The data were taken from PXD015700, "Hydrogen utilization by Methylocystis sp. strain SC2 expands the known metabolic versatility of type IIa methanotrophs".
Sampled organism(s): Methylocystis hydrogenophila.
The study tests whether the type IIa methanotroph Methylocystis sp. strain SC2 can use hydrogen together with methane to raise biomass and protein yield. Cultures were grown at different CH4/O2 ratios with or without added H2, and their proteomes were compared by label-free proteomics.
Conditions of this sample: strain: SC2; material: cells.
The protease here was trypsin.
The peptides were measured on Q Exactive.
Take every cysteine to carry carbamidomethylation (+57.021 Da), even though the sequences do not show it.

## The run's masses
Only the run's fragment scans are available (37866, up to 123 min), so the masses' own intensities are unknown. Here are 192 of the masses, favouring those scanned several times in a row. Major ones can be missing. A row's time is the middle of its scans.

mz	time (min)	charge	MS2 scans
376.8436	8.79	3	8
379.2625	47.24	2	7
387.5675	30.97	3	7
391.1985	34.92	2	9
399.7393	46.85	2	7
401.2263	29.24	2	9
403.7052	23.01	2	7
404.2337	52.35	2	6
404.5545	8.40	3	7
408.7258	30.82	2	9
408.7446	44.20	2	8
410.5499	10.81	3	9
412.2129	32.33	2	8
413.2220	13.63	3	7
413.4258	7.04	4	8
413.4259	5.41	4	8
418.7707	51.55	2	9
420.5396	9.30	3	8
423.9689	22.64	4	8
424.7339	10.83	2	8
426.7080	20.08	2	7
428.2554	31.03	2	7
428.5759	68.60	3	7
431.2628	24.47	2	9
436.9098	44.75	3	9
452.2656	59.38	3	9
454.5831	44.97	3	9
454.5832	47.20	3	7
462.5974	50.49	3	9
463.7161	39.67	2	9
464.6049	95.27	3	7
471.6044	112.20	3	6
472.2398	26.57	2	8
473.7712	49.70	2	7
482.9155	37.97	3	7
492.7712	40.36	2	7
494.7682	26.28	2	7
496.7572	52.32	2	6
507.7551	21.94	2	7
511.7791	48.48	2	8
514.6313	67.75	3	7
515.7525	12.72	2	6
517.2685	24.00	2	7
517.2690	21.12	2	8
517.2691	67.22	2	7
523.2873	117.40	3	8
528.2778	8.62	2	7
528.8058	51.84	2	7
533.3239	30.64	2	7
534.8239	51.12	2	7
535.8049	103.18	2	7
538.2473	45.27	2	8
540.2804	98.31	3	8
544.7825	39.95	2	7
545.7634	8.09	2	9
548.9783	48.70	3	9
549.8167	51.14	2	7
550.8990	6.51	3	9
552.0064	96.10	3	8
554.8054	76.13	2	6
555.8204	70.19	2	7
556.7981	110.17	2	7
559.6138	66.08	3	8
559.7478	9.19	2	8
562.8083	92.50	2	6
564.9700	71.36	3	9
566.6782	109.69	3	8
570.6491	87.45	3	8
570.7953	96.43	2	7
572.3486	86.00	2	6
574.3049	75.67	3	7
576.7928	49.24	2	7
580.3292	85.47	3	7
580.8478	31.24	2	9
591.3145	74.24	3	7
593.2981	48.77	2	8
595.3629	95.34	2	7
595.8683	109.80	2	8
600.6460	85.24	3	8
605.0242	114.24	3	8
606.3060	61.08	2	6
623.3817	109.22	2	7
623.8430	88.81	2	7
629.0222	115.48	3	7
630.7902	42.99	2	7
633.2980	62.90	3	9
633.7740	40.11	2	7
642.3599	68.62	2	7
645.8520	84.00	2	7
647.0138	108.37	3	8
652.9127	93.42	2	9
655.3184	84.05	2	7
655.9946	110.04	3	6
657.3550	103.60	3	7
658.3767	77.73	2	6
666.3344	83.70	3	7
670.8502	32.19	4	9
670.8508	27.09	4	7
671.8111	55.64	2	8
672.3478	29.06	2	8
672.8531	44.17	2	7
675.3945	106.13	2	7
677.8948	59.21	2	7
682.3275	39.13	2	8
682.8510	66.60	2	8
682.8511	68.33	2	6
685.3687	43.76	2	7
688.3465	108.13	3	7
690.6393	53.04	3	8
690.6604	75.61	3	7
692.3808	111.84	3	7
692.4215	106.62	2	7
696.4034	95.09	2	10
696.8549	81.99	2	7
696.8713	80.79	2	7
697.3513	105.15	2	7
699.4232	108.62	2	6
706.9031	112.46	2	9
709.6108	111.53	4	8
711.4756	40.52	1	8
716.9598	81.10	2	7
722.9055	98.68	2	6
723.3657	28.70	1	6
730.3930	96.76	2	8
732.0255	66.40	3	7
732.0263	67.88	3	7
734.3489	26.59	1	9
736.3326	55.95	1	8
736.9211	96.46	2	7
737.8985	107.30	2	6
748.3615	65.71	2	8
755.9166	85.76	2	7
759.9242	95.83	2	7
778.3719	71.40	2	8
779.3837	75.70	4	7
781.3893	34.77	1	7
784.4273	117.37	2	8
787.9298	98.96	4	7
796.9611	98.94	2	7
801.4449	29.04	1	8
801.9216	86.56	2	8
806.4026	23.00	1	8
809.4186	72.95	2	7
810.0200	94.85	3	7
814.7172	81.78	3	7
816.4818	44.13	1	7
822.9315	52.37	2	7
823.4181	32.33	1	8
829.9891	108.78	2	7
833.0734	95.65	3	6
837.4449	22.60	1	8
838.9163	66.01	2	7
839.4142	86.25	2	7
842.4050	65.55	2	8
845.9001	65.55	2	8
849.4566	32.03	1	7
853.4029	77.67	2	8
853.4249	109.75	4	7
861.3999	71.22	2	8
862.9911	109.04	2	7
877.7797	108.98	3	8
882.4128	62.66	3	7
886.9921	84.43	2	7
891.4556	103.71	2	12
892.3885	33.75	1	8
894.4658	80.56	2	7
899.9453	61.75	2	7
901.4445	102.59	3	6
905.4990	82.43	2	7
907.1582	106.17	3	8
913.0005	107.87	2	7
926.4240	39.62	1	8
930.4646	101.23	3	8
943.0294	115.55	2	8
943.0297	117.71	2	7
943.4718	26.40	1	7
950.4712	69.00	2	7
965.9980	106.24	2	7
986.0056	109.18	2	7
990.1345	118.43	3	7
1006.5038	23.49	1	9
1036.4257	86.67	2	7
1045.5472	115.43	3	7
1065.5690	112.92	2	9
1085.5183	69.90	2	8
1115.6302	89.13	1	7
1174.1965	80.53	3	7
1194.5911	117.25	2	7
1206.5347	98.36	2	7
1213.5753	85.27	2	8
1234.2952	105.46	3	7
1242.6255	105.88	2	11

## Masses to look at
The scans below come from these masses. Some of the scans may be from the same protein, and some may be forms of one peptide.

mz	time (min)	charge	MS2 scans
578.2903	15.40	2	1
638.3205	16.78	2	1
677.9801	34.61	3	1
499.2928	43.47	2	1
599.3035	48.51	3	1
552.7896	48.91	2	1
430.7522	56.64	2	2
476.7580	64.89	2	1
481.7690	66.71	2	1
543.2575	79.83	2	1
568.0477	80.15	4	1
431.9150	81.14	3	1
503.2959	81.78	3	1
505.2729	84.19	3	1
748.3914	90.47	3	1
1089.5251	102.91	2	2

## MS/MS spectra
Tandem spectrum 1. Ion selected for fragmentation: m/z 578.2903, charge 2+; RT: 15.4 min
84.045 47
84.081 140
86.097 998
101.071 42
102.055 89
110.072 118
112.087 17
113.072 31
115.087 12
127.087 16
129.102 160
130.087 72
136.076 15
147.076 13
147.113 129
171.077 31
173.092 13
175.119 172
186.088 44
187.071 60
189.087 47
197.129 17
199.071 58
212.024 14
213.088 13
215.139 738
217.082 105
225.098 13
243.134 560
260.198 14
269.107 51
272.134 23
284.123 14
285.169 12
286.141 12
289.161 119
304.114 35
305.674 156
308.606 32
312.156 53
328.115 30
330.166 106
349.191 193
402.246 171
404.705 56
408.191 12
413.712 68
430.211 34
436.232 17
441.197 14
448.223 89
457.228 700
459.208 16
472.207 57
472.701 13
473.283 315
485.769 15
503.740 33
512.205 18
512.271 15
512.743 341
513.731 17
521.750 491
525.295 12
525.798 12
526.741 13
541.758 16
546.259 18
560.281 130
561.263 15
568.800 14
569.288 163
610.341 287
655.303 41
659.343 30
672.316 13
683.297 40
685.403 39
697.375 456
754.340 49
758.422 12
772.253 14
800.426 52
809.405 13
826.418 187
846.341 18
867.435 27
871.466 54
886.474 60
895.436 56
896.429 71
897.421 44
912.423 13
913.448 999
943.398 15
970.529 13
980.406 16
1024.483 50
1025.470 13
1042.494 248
Plausible peptides: {"IESESHALNR": "high, 99%"}
Identified fragments: y1 = 175.119 | y2 = 289.161 | y3 = 402.246 | y4 = 473.283 | y5 = 610.341 | y5(2+) = 305.674 | y6 = 697.375 | y6(2+) = 349.191 | y7 = 826.418 | y7(2+) = 413.712 | y8 = 913.448 | y8(2+) = 457.228 | y9 = 1042.494 | y9(2+) = 521.750 | b2 = 243.134 | b3 = 330.166 | b4 = 459.208 | b6 = 683.297 | b7 = 754.340 | y2-NH3 = 272.134 | y7-H2O(2+) = 404.705 | y8-H2O = 895.436 | y8-NH3 = 896.429 | y8-H2O(2+) = 448.223 | y9-H2O = 1024.483 | y9-NH3 = 1025.470 | y9-H2O(2+) = 512.743 | b3-H2O = 312.156 | b4-H2O = 441.197 | a2 = 215.139 | a6 = 655.303 | p-H2O(2+) = 569.288 | ES-CO internal = 189.087 | ES-H2O internal = 199.071 | ES internal = 217.082 | SH internal = 225.098 | SES internal = 304.114 | HALN internal = 436.232 | imm. E-H2O = 84.045 | imm. L/I = 86.097 | imm. E = 102.055 | imm. H = 110.072 | imm. R-NH3 = 112.087

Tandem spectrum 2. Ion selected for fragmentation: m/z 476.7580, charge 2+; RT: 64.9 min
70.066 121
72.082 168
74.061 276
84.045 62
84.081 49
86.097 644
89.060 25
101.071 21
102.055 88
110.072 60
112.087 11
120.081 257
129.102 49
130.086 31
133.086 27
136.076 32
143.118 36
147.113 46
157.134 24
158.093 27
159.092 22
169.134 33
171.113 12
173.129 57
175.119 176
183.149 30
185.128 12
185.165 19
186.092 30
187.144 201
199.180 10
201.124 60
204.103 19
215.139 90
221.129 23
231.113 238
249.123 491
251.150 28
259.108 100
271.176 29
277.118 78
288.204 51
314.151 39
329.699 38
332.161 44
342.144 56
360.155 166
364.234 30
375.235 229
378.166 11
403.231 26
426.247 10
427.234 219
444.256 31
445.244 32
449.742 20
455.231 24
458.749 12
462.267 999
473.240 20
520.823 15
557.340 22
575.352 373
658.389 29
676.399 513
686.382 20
Plausible peptides: {"EFTLSSLR": "high, 99%"}
Identified fragments: y1 = 175.119 | y2 = 288.204 | y3 = 375.235 | y4 = 462.267 | y5 = 575.352 | y6 = 676.399 | b2 = 277.118 | b3 = 378.166 | y1-NH3 = 158.093 | y2-NH3 = 271.176 | y4-H2O = 444.256 | y4-NH3 = 445.244 | y5-H2O = 557.340 | y6-H2O = 658.389 | y6-H2O(2+) = 329.699 | y7-H2O(2+) = 403.231 | b2-H2O = 259.108 | b3-H2O = 360.155 | b4-H2O = 473.240 | a1 = 102.055 | a2 = 249.123 | LS-CO internal = 173.129 | TL-CO internal = 187.144 | LS internal = 201.124 | TL internal = 215.139 | imm. T = 74.061 | imm. E-H2O = 84.045 | imm. L/I = 86.097 | imm. R-NH3 = 112.087 | imm. F = 120.081

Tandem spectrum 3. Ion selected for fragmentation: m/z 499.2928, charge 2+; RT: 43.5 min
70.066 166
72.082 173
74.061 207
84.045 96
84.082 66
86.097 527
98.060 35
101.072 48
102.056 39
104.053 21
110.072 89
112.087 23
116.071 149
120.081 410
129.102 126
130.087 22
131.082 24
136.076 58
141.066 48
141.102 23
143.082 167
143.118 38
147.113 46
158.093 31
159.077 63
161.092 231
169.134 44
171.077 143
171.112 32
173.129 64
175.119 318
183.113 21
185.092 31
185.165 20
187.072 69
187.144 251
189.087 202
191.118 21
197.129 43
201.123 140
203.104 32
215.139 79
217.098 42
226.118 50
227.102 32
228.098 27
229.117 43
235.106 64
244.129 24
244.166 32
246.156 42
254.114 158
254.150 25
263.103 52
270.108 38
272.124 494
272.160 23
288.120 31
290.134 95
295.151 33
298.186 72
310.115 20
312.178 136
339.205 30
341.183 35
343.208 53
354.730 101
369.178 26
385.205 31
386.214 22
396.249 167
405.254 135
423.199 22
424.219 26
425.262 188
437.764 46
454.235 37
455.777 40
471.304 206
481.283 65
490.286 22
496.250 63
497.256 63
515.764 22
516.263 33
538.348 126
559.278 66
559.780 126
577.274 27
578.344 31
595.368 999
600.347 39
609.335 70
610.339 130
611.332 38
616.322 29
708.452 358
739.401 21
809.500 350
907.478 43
Plausible peptides: {"STTLGLLHR": "high, 99%"}
Identified fragments: y1 = 175.119 | y2 = 312.178 | y3 = 425.262 | y4 = 538.348 | y5 = 595.368 | y5(2+) = 298.186 | y6 = 708.452 | y6(2+) = 354.730 | y7 = 809.500 | y7(2+) = 405.254 | y8(2+) = 455.777 | b2 = 189.087 | b3 = 290.134 | y1-NH3 = 158.093 | y2-NH3 = 295.151 | y5-NH3 = 578.344 | y7-H2O(2+) = 396.249 | b2-H2O = 171.077 | b3-H2O = 272.124 | b4-H2O = 385.205 | a2 = 161.092 | p-H2O(2+) = 490.286 | LG-CO internal = 143.118 | LG internal = 171.112 | TT-H2O internal = 185.092 | TL-CO internal = 187.144 | TL-H2O internal = 197.129 | TT internal = 203.104 | TL internal = 215.139 | TLG-H2O internal = 254.150 | TLG internal = 272.160 | imm. T = 74.061 | imm. L/I = 86.097 | imm. H = 110.072 | imm. R-NH3 = 112.087

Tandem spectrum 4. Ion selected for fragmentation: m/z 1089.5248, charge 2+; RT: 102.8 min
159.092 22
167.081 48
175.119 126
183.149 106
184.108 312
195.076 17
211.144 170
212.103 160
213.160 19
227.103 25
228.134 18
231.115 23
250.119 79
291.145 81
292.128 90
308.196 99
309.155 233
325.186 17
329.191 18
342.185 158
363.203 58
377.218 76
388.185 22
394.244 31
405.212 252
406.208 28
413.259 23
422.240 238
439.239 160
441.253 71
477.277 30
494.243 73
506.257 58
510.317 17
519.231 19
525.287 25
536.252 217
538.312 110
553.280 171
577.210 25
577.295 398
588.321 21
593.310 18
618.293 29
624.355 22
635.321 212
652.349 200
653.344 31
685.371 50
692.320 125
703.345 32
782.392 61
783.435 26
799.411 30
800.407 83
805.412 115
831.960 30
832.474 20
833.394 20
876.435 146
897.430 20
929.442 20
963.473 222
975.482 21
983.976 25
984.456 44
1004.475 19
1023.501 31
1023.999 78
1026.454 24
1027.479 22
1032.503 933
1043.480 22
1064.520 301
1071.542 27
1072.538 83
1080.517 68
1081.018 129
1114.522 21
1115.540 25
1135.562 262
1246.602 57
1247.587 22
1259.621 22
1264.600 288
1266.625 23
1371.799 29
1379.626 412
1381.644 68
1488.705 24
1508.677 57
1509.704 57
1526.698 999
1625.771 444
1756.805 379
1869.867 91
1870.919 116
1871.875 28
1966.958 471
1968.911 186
Plausible peptides: {"NPPIMVFDEATSALDATTER": "high, 99%"}
Identified fragments: y1 = 175.119 | y3 = 405.212 | y4 = 506.257 | y5 = 577.295 | y6 = 692.320 | y8 = 876.435 | y9 = 963.473 | y10 = 1064.520 | y11 = 1135.562 | y12 = 1264.600 | y13 = 1379.626 | y14 = 1526.698 | y15 = 1625.771 | y16 = 1756.805 | y18 = 1966.958 | y18(2+) = 983.976 | y19(2+) = 1032.503 | b2 = 212.103 | b3 = 309.155 | b4 = 422.240 | b5 = 553.280 | b6 = 652.349 | b7 = 799.411 | b9 = 1043.480 | b10 = 1114.522 | y3-NH3 = 388.185 | y14-H2O = 1508.677 | y19-H2O(2+) = 1023.501 | b2-NH3 = 195.076 | b3-H2O = 291.145 | b3-NH3 = 292.128 | b5-NH3 = 536.252 | b6-NH3 = 635.321 | b7-NH3 = 782.392 | b9-NH3 = 1026.454 | a2 = 184.108 | a4 = 394.244 | a5 = 525.287 | a6 = 624.355 | p-H2O(2+) = 1080.517 | p-NH3(2+) = 1081.018 | PI-CO internal = 183.149 | PI internal = 211.144 | MV internal = 231.115 | PPI internal = 308.196 | PIM internal = 342.185 | PPIM internal = 439.239 | PIMV internal = 441.253 | PIMVF internal = 588.321 | PPIMVF internal = 685.371 | PIMVFD internal = 703.345

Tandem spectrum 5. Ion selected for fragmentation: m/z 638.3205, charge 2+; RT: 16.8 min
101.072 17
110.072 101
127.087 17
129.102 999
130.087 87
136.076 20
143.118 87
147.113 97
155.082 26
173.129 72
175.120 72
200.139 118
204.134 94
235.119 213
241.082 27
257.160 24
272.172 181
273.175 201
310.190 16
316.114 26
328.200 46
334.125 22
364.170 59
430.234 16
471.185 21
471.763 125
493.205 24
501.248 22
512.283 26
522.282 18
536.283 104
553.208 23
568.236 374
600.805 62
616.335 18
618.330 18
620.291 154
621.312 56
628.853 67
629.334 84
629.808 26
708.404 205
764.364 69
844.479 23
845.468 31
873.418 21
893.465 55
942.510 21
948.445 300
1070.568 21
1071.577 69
Plausible peptides: {"AGAKPSPVPHEEG": "high, 99%"}
Identified fragments: y3 = 334.125 | y4 = 471.185 | y5 = 568.236 | y7 = 764.364 | y9 = 948.445 | b4 = 328.200 | b6 = 512.283 | b8 = 708.404 | b10 = 942.510 | b10(2+) = 471.763 | b11 = 1071.577 | b11(2+) = 536.283 | b12(2+) = 600.805 | y3-H2O = 316.114 | b4-H2O = 310.190 | a2 = 101.072 | p-NH3(2+) = 629.808 | GAK internal = 257.160 | PHEE internal = 493.205 | imm. H = 110.072

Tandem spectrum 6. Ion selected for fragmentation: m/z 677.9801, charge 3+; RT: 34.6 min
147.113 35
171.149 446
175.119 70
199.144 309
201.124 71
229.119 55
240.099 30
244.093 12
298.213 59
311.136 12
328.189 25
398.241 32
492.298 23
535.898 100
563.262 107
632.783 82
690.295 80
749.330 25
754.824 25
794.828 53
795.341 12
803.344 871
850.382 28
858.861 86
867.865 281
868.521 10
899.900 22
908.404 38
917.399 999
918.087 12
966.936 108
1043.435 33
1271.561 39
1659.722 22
Plausible peptides: {"VVVEPEDREETADCVER": "high, 99%"}
Identified fragments: y1 = 175.119 | y4 = 563.262 | y6 = 749.330 | y10(2+) = 632.783 | y11(2+) = 690.295 | y12(2+) = 754.824 | y13(2+) = 803.344 | y14(2+) = 867.865 | y15(2+) = 917.399 | y16(2+) = 966.936 | b2 = 199.144 | b3 = 298.213 | y13-NH3(2+) = 794.828 | y14-H2O(2+) = 858.861 | a2 = 171.149 | VE-CO internal = 201.124 | VE internal = 229.119 | VVE internal = 328.189

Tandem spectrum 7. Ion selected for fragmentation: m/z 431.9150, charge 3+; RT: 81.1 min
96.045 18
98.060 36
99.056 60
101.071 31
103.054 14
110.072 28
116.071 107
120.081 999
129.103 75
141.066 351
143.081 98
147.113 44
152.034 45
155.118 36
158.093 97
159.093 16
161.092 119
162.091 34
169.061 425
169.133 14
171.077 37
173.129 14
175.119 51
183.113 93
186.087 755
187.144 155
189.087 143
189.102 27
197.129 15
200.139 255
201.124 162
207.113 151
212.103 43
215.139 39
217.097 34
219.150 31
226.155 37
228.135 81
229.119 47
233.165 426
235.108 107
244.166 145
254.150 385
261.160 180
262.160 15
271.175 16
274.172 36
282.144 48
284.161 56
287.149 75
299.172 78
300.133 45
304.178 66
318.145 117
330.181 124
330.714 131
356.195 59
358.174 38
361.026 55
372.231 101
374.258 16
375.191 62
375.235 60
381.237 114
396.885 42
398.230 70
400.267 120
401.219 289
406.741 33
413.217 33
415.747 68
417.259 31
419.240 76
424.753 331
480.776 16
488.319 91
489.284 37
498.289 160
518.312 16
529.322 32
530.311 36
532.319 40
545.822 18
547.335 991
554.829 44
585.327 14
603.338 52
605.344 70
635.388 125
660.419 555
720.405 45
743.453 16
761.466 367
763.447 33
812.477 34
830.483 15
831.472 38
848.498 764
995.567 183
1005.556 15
Plausible peptides: {"ANLFSTIFRPK": "high, 99%"}
Identified fragments: y1 = 147.113 | y2 = 244.166 | y3 = 400.267 | y4 = 547.335 | y4(2+) = 274.172 | y5 = 660.419 | y5(2+) = 330.714 | y6 = 761.466 | y6(2+) = 381.237 | y7 = 848.498 | y7(2+) = 424.753 | y8 = 995.567 | y8(2+) = 498.289 | y9(2+) = 554.829 | b2 = 186.087 | b3 = 299.172 | y1-H2O = 129.103 | y2-H2O = 226.155 | y4-H2O = 529.322 | y4-NH3 = 530.311 | y6-H2O = 743.453 | y6-H2O(2+) = 372.231 | y7-H2O = 830.483 | y7-NH3 = 831.472 | y7-H2O(2+) = 415.747 | y8-H2O(2+) = 489.284 | y9-H2O(2+) = 545.822 | y10-NH3(2+) = 603.338 | b2-NH3 = 169.061 | b3-NH3 = 282.144 | a2 = 158.093 | a3 = 271.175 | ST-CO internal = 161.092 | ST-H2O internal = 171.077 | TI-CO internal = 187.144 | ST internal = 189.087 | TI-H2O internal = 197.129 | NL-CO internal = 200.139 | FS-CO internal = 207.113 | TI internal = 215.139 | FS-H2O internal = 217.097 | NL internal = 228.135 | LF-CO internal = 233.165 | FS internal = 235.108 | LF internal = 261.160 | FR internal = 304.178 | IFR internal = 417.259 | TIFR internal = 518.312 | imm. F = 120.081

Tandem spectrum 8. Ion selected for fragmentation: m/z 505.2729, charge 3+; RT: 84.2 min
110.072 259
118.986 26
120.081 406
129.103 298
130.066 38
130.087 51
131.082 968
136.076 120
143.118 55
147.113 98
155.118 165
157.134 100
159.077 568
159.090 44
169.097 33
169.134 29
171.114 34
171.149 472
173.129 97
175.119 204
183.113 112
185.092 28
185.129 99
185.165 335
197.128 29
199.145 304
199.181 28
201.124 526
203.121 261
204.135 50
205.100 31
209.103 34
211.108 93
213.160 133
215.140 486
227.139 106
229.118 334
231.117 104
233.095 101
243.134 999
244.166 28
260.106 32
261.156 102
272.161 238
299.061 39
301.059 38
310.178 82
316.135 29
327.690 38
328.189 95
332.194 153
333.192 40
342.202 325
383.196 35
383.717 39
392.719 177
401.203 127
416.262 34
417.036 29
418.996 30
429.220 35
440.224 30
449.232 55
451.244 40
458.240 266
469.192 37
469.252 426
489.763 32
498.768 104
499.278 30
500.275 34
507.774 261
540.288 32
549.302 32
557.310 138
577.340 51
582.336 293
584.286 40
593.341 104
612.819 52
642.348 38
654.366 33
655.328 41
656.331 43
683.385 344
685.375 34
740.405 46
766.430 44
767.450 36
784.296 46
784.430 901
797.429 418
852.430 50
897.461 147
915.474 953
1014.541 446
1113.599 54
Plausible peptides: {"SALEVVMTTLHAGGK": "high, 99%"}
Identified fragments: y1 = 147.113 | y2 = 204.135 | y3 = 261.156 | y3(2+) = 131.082 | y4 = 332.194 | y5 = 469.252 | y6 = 582.336 | y7 = 683.385 | y8 = 784.430 | y8(2+) = 392.719 | y9 = 915.474 | y9(2+) = 458.240 | y10 = 1014.541 | y10(2+) = 507.774 | y11(2+) = 557.310 | b2 = 159.077 | b3 = 272.161 | b4 = 401.203 | b5 = 500.275 | y1-H2O = 129.103 | y1-NH3 = 130.087 | y7-H2O(2+) = 333.192 | y8-H2O(2+) = 383.717 | y9-H2O = 897.461 | y9-H2O(2+) = 449.232 | y10-H2O(2+) = 498.768 | y12-H2O(2+) = 612.819 | b4-H2O = 383.196 | a3 = 244.166 | AL-CO internal = 157.134 | VV-CO internal = 171.149 | AL internal = 185.129 | TL-H2O internal = 197.128 | VV internal = 199.145 | EV-CO internal = 201.124 | VM-CO internal = 203.121 | MT-CO internal = 205.100 | HA internal = 209.103 | EV-H2O internal = 211.108 | TL internal = 215.140 | EV internal = 229.118 | VM internal = 231.117 | MT internal = 233.095 | LE internal = 243.134 | EVV-H2O internal = 310.178 | EVV internal = 328.189 | LEV internal = 342.202 | imm. H = 110.072

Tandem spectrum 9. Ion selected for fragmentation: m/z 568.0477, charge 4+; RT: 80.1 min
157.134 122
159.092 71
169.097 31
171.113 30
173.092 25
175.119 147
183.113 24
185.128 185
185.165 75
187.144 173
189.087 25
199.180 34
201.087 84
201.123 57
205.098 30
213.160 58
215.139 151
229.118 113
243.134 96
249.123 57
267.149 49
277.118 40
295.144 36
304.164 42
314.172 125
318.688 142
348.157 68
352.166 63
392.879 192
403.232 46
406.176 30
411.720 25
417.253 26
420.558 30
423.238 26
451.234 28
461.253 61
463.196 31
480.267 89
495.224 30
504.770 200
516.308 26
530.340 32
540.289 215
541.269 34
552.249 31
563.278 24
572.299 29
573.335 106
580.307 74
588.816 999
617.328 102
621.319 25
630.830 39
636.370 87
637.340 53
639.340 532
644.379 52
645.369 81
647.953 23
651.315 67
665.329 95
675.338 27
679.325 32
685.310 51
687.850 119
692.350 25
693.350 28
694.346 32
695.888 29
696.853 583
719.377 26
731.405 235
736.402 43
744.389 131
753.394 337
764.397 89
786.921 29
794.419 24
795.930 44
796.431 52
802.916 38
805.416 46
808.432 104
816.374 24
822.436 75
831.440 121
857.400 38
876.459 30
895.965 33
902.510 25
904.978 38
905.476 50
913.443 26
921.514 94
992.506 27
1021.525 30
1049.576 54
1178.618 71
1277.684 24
Plausible peptides: {"IAEFFGVLDTPASVADRPHAR": "low, 50%", "IAEFFGVIDTPASVADRPHAR": "low, 50%"}
Identified fragments (first sequence): y1 = 175.119 | y4 = 480.267 | y5 = 636.370 | y5(2+) = 318.688 | y7 = 822.436 | y7(2+) = 411.720 | y8(2+) = 461.253 | y9(2+) = 504.770 | y10(2+) = 540.289 | y11(2+) = 588.816 | y11(3+) = 392.879 | y12(2+) = 639.340 | y13(2+) = 696.853 | y14(2+) = 753.394 | y16(2+) = 831.440 | y17(2+) = 904.978 | b2 = 185.128 | b3 = 314.172 | b6 = 665.329 | b7 = 764.397 | b9 = 992.506 | y11-NH3(2+) = 580.307 | y12-NH3(2+) = 630.830 | y13-H2O(2+) = 687.850 | y14-H2O(2+) = 744.389 | y15-NH3(2+) = 794.419 | y17-H2O(2+) = 895.965 | a2 = 157.134 | a7 = 736.402 | PA internal = 169.097 | VA internal = 171.113 | AE-CO internal = 173.092 | VL-CO internal = 185.165 | AE internal = 201.087 | LD-CO internal = 201.123 | FG internal = 205.098 | VL internal = 213.160 | LD internal = 229.118 | EF-CO internal = 249.123 | FF-CO internal = 267.149 | EF internal = 277.118 | FF internal = 295.144 | FGV internal = 304.164 | AEF internal = 348.157 | FFG internal = 352.166 | FFGV internal = 451.234 | AEFF internal = 495.224 | y17(2+) 13C = 905.476
Probably mixed in: IEALVEQLYDINKR (3+), giving b2 = 243.134 | y4 = 530.340 | y5 = 645.369 | y6 = 808.432 | y7 = 921.514 | y8 = 1049.576 | y9 = 1178.618 | y10 = 1277.684

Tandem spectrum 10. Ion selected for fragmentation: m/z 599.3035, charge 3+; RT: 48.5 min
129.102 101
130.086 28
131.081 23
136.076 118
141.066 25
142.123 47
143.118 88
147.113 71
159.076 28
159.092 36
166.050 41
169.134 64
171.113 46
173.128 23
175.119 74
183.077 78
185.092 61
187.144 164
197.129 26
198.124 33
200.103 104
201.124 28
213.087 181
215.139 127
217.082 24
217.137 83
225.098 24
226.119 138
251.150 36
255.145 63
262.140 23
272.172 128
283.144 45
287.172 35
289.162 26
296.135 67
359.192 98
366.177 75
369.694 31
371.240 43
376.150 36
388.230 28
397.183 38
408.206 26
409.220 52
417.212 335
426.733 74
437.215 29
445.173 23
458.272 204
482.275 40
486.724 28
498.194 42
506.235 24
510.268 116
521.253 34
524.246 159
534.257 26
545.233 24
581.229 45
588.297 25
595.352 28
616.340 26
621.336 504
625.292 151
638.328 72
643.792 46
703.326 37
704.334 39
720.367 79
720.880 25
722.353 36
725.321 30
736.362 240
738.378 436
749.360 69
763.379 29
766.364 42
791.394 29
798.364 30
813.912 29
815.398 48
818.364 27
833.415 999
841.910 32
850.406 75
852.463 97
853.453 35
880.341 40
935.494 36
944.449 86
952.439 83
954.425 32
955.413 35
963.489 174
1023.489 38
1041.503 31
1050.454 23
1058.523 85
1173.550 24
Plausible peptides: {"ITSAHLDPQPDYSVPR": "high, 99%"}
Identified fragments: y1 = 175.119 | y2 = 272.172 | y3 = 371.240 | y4 = 458.272 | y5 = 621.336 | y6 = 736.362 | y7 = 833.415 | y7(2+) = 417.212 | y9 = 1058.523 | y10 = 1173.550 | y14(2+) = 791.394 | y15(2+) = 841.910 | b2 = 215.139 | b5 = 510.268 | b7 = 738.378 | b7(2+) = 369.694 | b9 = 963.489 | y2-NH3 = 255.145 | y7-H2O = 815.398 | y7-H2O(2+) = 408.206 | y8-NH3 = 944.449 | y9-NH3 = 1041.503 | y9-NH3(2+) = 521.253 | b2-H2O = 197.129 | b7-H2O = 720.367 | b13-H2O(2+) = 704.334 | a2 = 187.144 | a5 = 482.275 | a9 = 935.494 | SA-CO internal = 131.081 | SA-H2O internal = 141.066 | SA internal = 159.076 | DP-CO internal = 185.092 | PQ-CO internal = 198.124 | DP internal = 213.087 | PQ internal = 226.119 | HL internal = 251.150 | SAH internal = 296.135 | HLD internal = 366.177 | PDY internal = 376.150 | TSAH internal = 397.183 | SAHL internal = 409.220 | AHLD internal = 437.215 | imm. Y = 136.076

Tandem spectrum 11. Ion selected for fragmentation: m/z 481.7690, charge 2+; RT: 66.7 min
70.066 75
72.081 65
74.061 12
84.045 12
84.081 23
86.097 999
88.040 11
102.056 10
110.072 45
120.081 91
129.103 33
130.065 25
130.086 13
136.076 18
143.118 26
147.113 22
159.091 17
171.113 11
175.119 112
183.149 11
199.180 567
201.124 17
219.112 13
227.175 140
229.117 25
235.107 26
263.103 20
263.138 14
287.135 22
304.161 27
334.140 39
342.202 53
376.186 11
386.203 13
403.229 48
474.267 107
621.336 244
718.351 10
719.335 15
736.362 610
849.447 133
Plausible peptides: {"LLDFAVER": "high, 99%"}
Identified fragments: y1 = 175.119 | y2 = 304.161 | y3 = 403.229 | y4 = 474.267 | y5 = 621.336 | y6 = 736.362 | y7 = 849.447 | b2 = 227.175 | b3 = 342.202 | y2-NH3 = 287.135 | y3-NH3 = 386.203 | y6-H2O = 718.351 | y6-NH3 = 719.335 | a2 = 199.180 | AV-CO internal = 143.118 | AV internal = 171.113 | LD-CO internal = 201.124 | FA internal = 219.112 | LD internal = 229.117 | DF-CO internal = 235.107 | DF internal = 263.103 | DFA internal = 334.140 | LDF internal = 376.186 | imm. V = 72.081 | imm. E-H2O = 84.045 | imm. L/I = 86.097 | imm. D = 88.040 | imm. E = 102.056 | imm. F = 120.081

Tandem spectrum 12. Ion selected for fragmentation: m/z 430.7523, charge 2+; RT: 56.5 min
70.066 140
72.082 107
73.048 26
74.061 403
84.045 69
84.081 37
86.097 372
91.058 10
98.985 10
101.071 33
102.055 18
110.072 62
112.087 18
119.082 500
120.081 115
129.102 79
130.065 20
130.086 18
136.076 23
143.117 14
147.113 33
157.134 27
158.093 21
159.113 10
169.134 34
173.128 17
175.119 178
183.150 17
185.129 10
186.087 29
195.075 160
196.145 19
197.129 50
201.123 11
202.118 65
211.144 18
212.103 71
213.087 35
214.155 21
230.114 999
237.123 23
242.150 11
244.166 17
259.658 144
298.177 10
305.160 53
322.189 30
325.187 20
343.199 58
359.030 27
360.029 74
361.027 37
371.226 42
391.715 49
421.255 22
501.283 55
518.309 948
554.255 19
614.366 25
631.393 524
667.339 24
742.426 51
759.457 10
Plausible peptides: {"TQLPVFR": "high, 99%"}
Identified fragments: y1 = 175.119 | y2 = 322.189 | y3 = 421.255 | y4 = 518.309 | y4(2+) = 259.658 | y5 = 631.393 | y6 = 759.457 | b2 = 230.114 | b3 = 343.199 | y1-NH3 = 158.093 | y2-NH3 = 305.160 | y4-NH3 = 501.283 | y5-NH3 = 614.366 | y6-NH3 = 742.426 | b2-H2O = 212.103 | b2-NH3 = 213.087 | b3-H2O = 325.187 | a1 = 74.061 | a2 = 202.118 | PV-CO internal = 169.134 | LP-CO internal = 183.150 | PV internal = 197.129 | LP internal = 211.144 | QL-CO internal = 214.155 | QL internal = 242.150 | imm. P = 70.066 | imm. V = 72.082 | imm. Q-NH3 = 84.045 | imm. L/I = 86.097 | imm. Q = 101.071 | imm. R-NH3 = 112.087 | imm. F = 120.081

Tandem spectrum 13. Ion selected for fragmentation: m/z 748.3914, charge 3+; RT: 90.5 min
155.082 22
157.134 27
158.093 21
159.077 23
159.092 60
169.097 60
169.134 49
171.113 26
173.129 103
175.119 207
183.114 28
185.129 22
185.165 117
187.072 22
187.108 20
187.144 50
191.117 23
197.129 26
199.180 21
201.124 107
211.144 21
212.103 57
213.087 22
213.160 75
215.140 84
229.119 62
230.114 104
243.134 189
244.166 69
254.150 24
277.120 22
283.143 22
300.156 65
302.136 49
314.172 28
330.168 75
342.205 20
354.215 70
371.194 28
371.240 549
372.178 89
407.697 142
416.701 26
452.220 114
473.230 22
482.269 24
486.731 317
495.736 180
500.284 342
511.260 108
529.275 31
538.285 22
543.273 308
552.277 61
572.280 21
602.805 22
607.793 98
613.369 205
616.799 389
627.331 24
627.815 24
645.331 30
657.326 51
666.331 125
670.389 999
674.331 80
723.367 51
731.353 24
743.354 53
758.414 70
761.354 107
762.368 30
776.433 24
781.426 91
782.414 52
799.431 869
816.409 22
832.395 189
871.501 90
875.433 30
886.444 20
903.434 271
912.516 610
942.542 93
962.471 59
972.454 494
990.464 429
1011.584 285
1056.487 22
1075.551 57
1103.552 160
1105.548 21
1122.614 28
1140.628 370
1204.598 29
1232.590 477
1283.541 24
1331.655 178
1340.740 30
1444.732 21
Plausible peptides: {"RGPAEYSAASIEVLEGLEPVR": "high, 99%"}
Identified fragments: y1 = 175.119 | y3 = 371.240 | y4 = 500.284 | y5 = 613.369 | y6 = 670.389 | y7 = 799.431 | y8 = 912.516 | y9 = 1011.584 | y10 = 1140.628 | y12 = 1340.740 | b5 = 511.260 | b6 = 674.331 | b7 = 761.354 | b8 = 832.395 | b8(2+) = 416.701 | b9 = 903.434 | b9(2+) = 452.220 | b10 = 990.464 | b10(2+) = 495.736 | b11 = 1103.552 | b11(2+) = 552.277 | b12 = 1232.590 | b12(2+) = 616.799 | b13 = 1331.655 | b13(2+) = 666.331 | b14 = 1444.732 | y1-NH3 = 158.093 | y3-NH3 = 354.215 | y4-H2O = 482.269 | y7-H2O = 781.426 | y10-H2O = 1122.614 | b7-H2O = 743.354 | b7-H2O(2+) = 372.178 | b8-H2O(2+) = 407.697 | b10-H2O = 972.454 | b10-H2O(2+) = 486.731 | b11-H2O(2+) = 543.273 | b12-H2O(2+) = 607.793 | b13-H2O(2+) = 657.326 | a9 = 875.433 | a10 = 962.471 | a11 = 1075.551 | a12 = 1204.598 | GP internal = 155.082 | SA internal = 159.077 | PA internal = 169.097 | PV-CO internal = 169.134 | GL internal = 171.113 | SI-CO internal = 173.129 | SI-H2O internal = 183.114 | VL-CO internal = 185.165 | EG internal = 187.072 | PV internal = 197.129 | SI internal = 201.124 | SAA-H2O internal = 212.103 | VL internal = 213.160 | IE-CO internal = 215.140 | EV internal = 229.119 | SAA internal = 230.114 | IE internal = 243.134 | LEG internal = 300.156 | SIE internal = 330.168 | IEV internal = 342.205

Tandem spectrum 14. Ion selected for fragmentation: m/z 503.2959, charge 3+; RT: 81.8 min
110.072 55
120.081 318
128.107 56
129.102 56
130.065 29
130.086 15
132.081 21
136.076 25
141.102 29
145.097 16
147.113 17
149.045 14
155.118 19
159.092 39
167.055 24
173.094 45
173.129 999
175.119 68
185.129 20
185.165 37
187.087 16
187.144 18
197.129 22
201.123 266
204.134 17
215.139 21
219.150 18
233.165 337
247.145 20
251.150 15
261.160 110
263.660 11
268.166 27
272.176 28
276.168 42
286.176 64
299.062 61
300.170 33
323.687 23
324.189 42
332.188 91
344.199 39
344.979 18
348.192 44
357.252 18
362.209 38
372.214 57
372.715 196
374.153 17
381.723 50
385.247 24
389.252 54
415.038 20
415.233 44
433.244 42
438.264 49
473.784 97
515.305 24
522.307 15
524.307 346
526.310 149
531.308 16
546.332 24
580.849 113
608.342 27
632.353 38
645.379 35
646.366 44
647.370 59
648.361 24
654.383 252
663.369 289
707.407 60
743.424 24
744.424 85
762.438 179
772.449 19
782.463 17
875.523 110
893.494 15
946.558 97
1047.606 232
Plausible peptides: {"TVFITALVHHLTR": "high, 99%"}
Identified fragments: y1 = 175.119 | y2 = 276.168 | y3 = 389.252 | y4 = 526.310 | y4(2+) = 263.660 | y5 = 663.369 | y5(2+) = 332.188 | y6 = 762.438 | y6(2+) = 381.723 | y7 = 875.523 | y7(2+) = 438.264 | y8 = 946.558 | y8(2+) = 473.784 | y9 = 1047.606 | y9(2+) = 524.307 | y10(2+) = 580.849 | y11(2+) = 654.383 | b2 = 201.123 | b3 = 348.192 | y6-H2O = 744.424 | y6-H2O(2+) = 372.715 | y9-H2O(2+) = 515.305 | y11-H2O(2+) = 645.379 | a2 = 173.129 | TA-CO internal = 145.097 | TA internal = 173.094 | AL internal = 185.129 | IT-CO internal = 187.144 | IT-H2O internal = 197.129 | IT internal = 215.139 | VF-CO internal = 219.150 | FI-CO internal = 233.165 | VF internal = 247.145 | HL internal = 251.150 | FI internal = 261.160 | ITA-H2O internal = 268.166 | ITA internal = 286.176 | FIT-H2O internal = 344.199 | FIT internal = 362.209 | TALV internal = 385.247 | FITA internal = 433.244 | imm. H = 110.072 | imm. F = 120.081

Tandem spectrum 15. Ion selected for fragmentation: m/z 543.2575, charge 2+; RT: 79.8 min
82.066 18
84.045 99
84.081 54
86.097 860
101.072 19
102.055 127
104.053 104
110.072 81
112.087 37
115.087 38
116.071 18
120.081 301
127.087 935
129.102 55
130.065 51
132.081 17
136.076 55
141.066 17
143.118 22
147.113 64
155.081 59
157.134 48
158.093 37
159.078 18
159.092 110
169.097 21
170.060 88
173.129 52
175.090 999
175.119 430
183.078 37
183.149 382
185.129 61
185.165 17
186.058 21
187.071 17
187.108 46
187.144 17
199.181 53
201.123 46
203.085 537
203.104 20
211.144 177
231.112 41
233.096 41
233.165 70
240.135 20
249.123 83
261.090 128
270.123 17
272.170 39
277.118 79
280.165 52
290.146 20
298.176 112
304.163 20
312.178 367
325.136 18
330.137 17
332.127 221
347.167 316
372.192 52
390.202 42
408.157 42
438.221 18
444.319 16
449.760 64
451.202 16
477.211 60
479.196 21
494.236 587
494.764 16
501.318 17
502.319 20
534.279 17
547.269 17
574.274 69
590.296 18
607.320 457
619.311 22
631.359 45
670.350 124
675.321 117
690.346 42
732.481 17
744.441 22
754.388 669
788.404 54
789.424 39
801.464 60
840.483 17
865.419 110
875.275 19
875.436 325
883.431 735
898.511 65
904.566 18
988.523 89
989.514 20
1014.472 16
Plausible peptides: {"AMEFLFGDR": "high, 99%"}
Identified fragments: y1 = 175.119 | y2 = 290.146 | y3 = 347.167 | y4 = 494.236 | y5 = 607.320 | y5(2+) = 304.163 | y6 = 754.388 | y7 = 883.431 | y8 = 1014.472 | b2 = 203.085 | b3 = 332.127 | b4 = 479.196 | y1-NH3 = 158.093 | y3-NH3 = 330.137 | y4-NH3 = 477.211 | y5-NH3 = 590.296 | y7-H2O = 865.419 | b5-H2O = 574.274 | a2 = 175.090 | a4 = 451.202 | ME-CO internal = 233.096 | EF-CO internal = 249.123 | ME internal = 261.090 | EF internal = 277.118 | EFL-H2O internal = 372.192 | EFL internal = 390.202 | MEF internal = 408.157 | imm. E-H2O = 84.045 | imm. L/I = 86.097 | imm. E = 102.055 | imm. M = 104.053 | imm. R-NH3 = 112.087 | imm. F = 120.081

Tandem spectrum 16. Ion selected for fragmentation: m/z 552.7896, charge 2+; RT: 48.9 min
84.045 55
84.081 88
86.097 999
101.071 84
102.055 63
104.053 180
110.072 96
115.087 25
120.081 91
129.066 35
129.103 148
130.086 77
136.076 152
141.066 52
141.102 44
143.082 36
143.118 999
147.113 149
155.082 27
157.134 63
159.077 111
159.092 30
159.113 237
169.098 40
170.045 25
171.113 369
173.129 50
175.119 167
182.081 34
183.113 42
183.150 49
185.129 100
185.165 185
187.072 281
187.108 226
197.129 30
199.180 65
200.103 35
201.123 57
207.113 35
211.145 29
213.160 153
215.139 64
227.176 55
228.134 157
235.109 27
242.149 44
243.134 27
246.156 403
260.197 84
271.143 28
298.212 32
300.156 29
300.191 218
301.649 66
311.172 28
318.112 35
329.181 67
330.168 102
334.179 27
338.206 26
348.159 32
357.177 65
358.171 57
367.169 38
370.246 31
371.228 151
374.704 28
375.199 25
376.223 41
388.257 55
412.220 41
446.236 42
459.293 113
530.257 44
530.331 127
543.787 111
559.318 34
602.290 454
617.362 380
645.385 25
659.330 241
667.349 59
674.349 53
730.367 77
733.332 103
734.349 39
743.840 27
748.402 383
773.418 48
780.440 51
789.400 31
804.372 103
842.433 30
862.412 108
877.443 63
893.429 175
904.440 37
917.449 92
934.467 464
Plausible peptides: {"GLGEMSAAQLK": "high, 99%"}
Identified fragments: y1 = 147.113 | y2 = 260.197 | y3 = 388.257 | y4 = 459.293 | y5 = 530.331 | y6 = 617.362 | y7 = 748.402 | y7(2+) = 374.704 | y8 = 877.443 | y9 = 934.467 | b2 = 171.113 | b3 = 228.134 | b4 = 357.177 | y1-H2O = 129.103 | y1-NH3 = 130.086 | y3-H2O = 370.246 | y3-NH3 = 371.228 | y9-NH3 = 917.449 | a2 = 143.118 | a4 = 329.181 | p-H2O(2+) = 543.787 | AA-CO internal = 115.087 | SA-H2O internal = 141.066 | AA internal = 143.082 | SA internal = 159.077 | GE internal = 187.072 | AQ internal = 200.103 | QL internal = 242.149 | LGE internal = 300.156 | GEM internal = 318.112 | SAAQ internal = 358.171 | imm. E-H2O = 84.045 | imm. K-NH3 = 84.081 | imm. L/I = 86.097 | imm. Q = 101.071 | imm. E = 102.055 | imm. M = 104.053

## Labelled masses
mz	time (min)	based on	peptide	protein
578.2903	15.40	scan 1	IESESHALNR	Glucan ABC transporter ATP-binding protein/ permease (A0ABX6EIE7)
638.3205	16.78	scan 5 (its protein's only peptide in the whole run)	AGAKPSPVPHEEG	Glycosyltransferase (A0ABX6EM26) (rests on one peptide)
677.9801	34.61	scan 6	VVVEPEDREETADCVER	parE
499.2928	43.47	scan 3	STTLGLLHR	Glucan ABC transporter ATP-binding protein/ permease (A0ABX6EIE7)
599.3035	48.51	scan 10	ITSAHLDPQPDYSVPR	YcjX family protein (A0ABX6EFZ1)
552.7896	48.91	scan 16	GLGEMSAAQLK	parE
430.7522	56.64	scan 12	TQLPVFR	YcjX family protein (A0ABX6EFZ1)
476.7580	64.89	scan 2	EFTLSSLR	Glucan ABC transporter ATP-binding protein/ permease (A0ABX6EIE7)
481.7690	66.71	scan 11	LLDFAVER	parE
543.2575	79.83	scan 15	AMEFLFGDR	YcjX family protein (A0ABX6EFZ1)
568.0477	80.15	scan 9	IAEFFGVLDTPASVADRPHAR (I or L uncertain)	Glucan ABC transporter ATP-binding protein/ permease (A0ABX6EIE7)
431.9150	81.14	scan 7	ANLFSTIFRPK	YcjX family protein (A0ABX6EFZ1)
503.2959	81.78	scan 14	TVFITALVHHLTR	YcjX family protein (A0ABX6EFZ1)
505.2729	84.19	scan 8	SALEVVMTTLHAGGK	parE
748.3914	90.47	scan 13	RGPAEYSAASIEVLEGLEPVR	parE
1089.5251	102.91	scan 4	NPPIMVFDEATSALDATTER	Glucan ABC transporter ATP-binding protein/ permease (A0ABX6EIE7)

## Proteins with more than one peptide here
- Scans 1, 2, 3, 4 and 9: 5 peptides of Glucan ABC transporter ATP-binding protein/ permease (F7D13_11255, A0ABX6EIE7, Methylocystis rosea). These scans cover residues 223-232, 315-335, 384-392, 410-417 and 498-517 of its 604 residues.
- Scans 6, 8, 11, 13 and 16: 5 peptides of DNA topoisomerase 4 subunit B (parE, A0ABX6EEW4, Methylocystis rosea). These scans cover residues 24-44, 113-127, 405-412, 605-615 and 629-645 of its 671 residues.
- Scans 7, 10, 12, 14 and 15: 5 peptides of YcjX family protein (F7D13_01370, A0ABX6EFZ1, Methylocystis rosea). These scans cover residues 40-52, 66-72, 79-94, 333-343 and 492-500 of its 502 residues.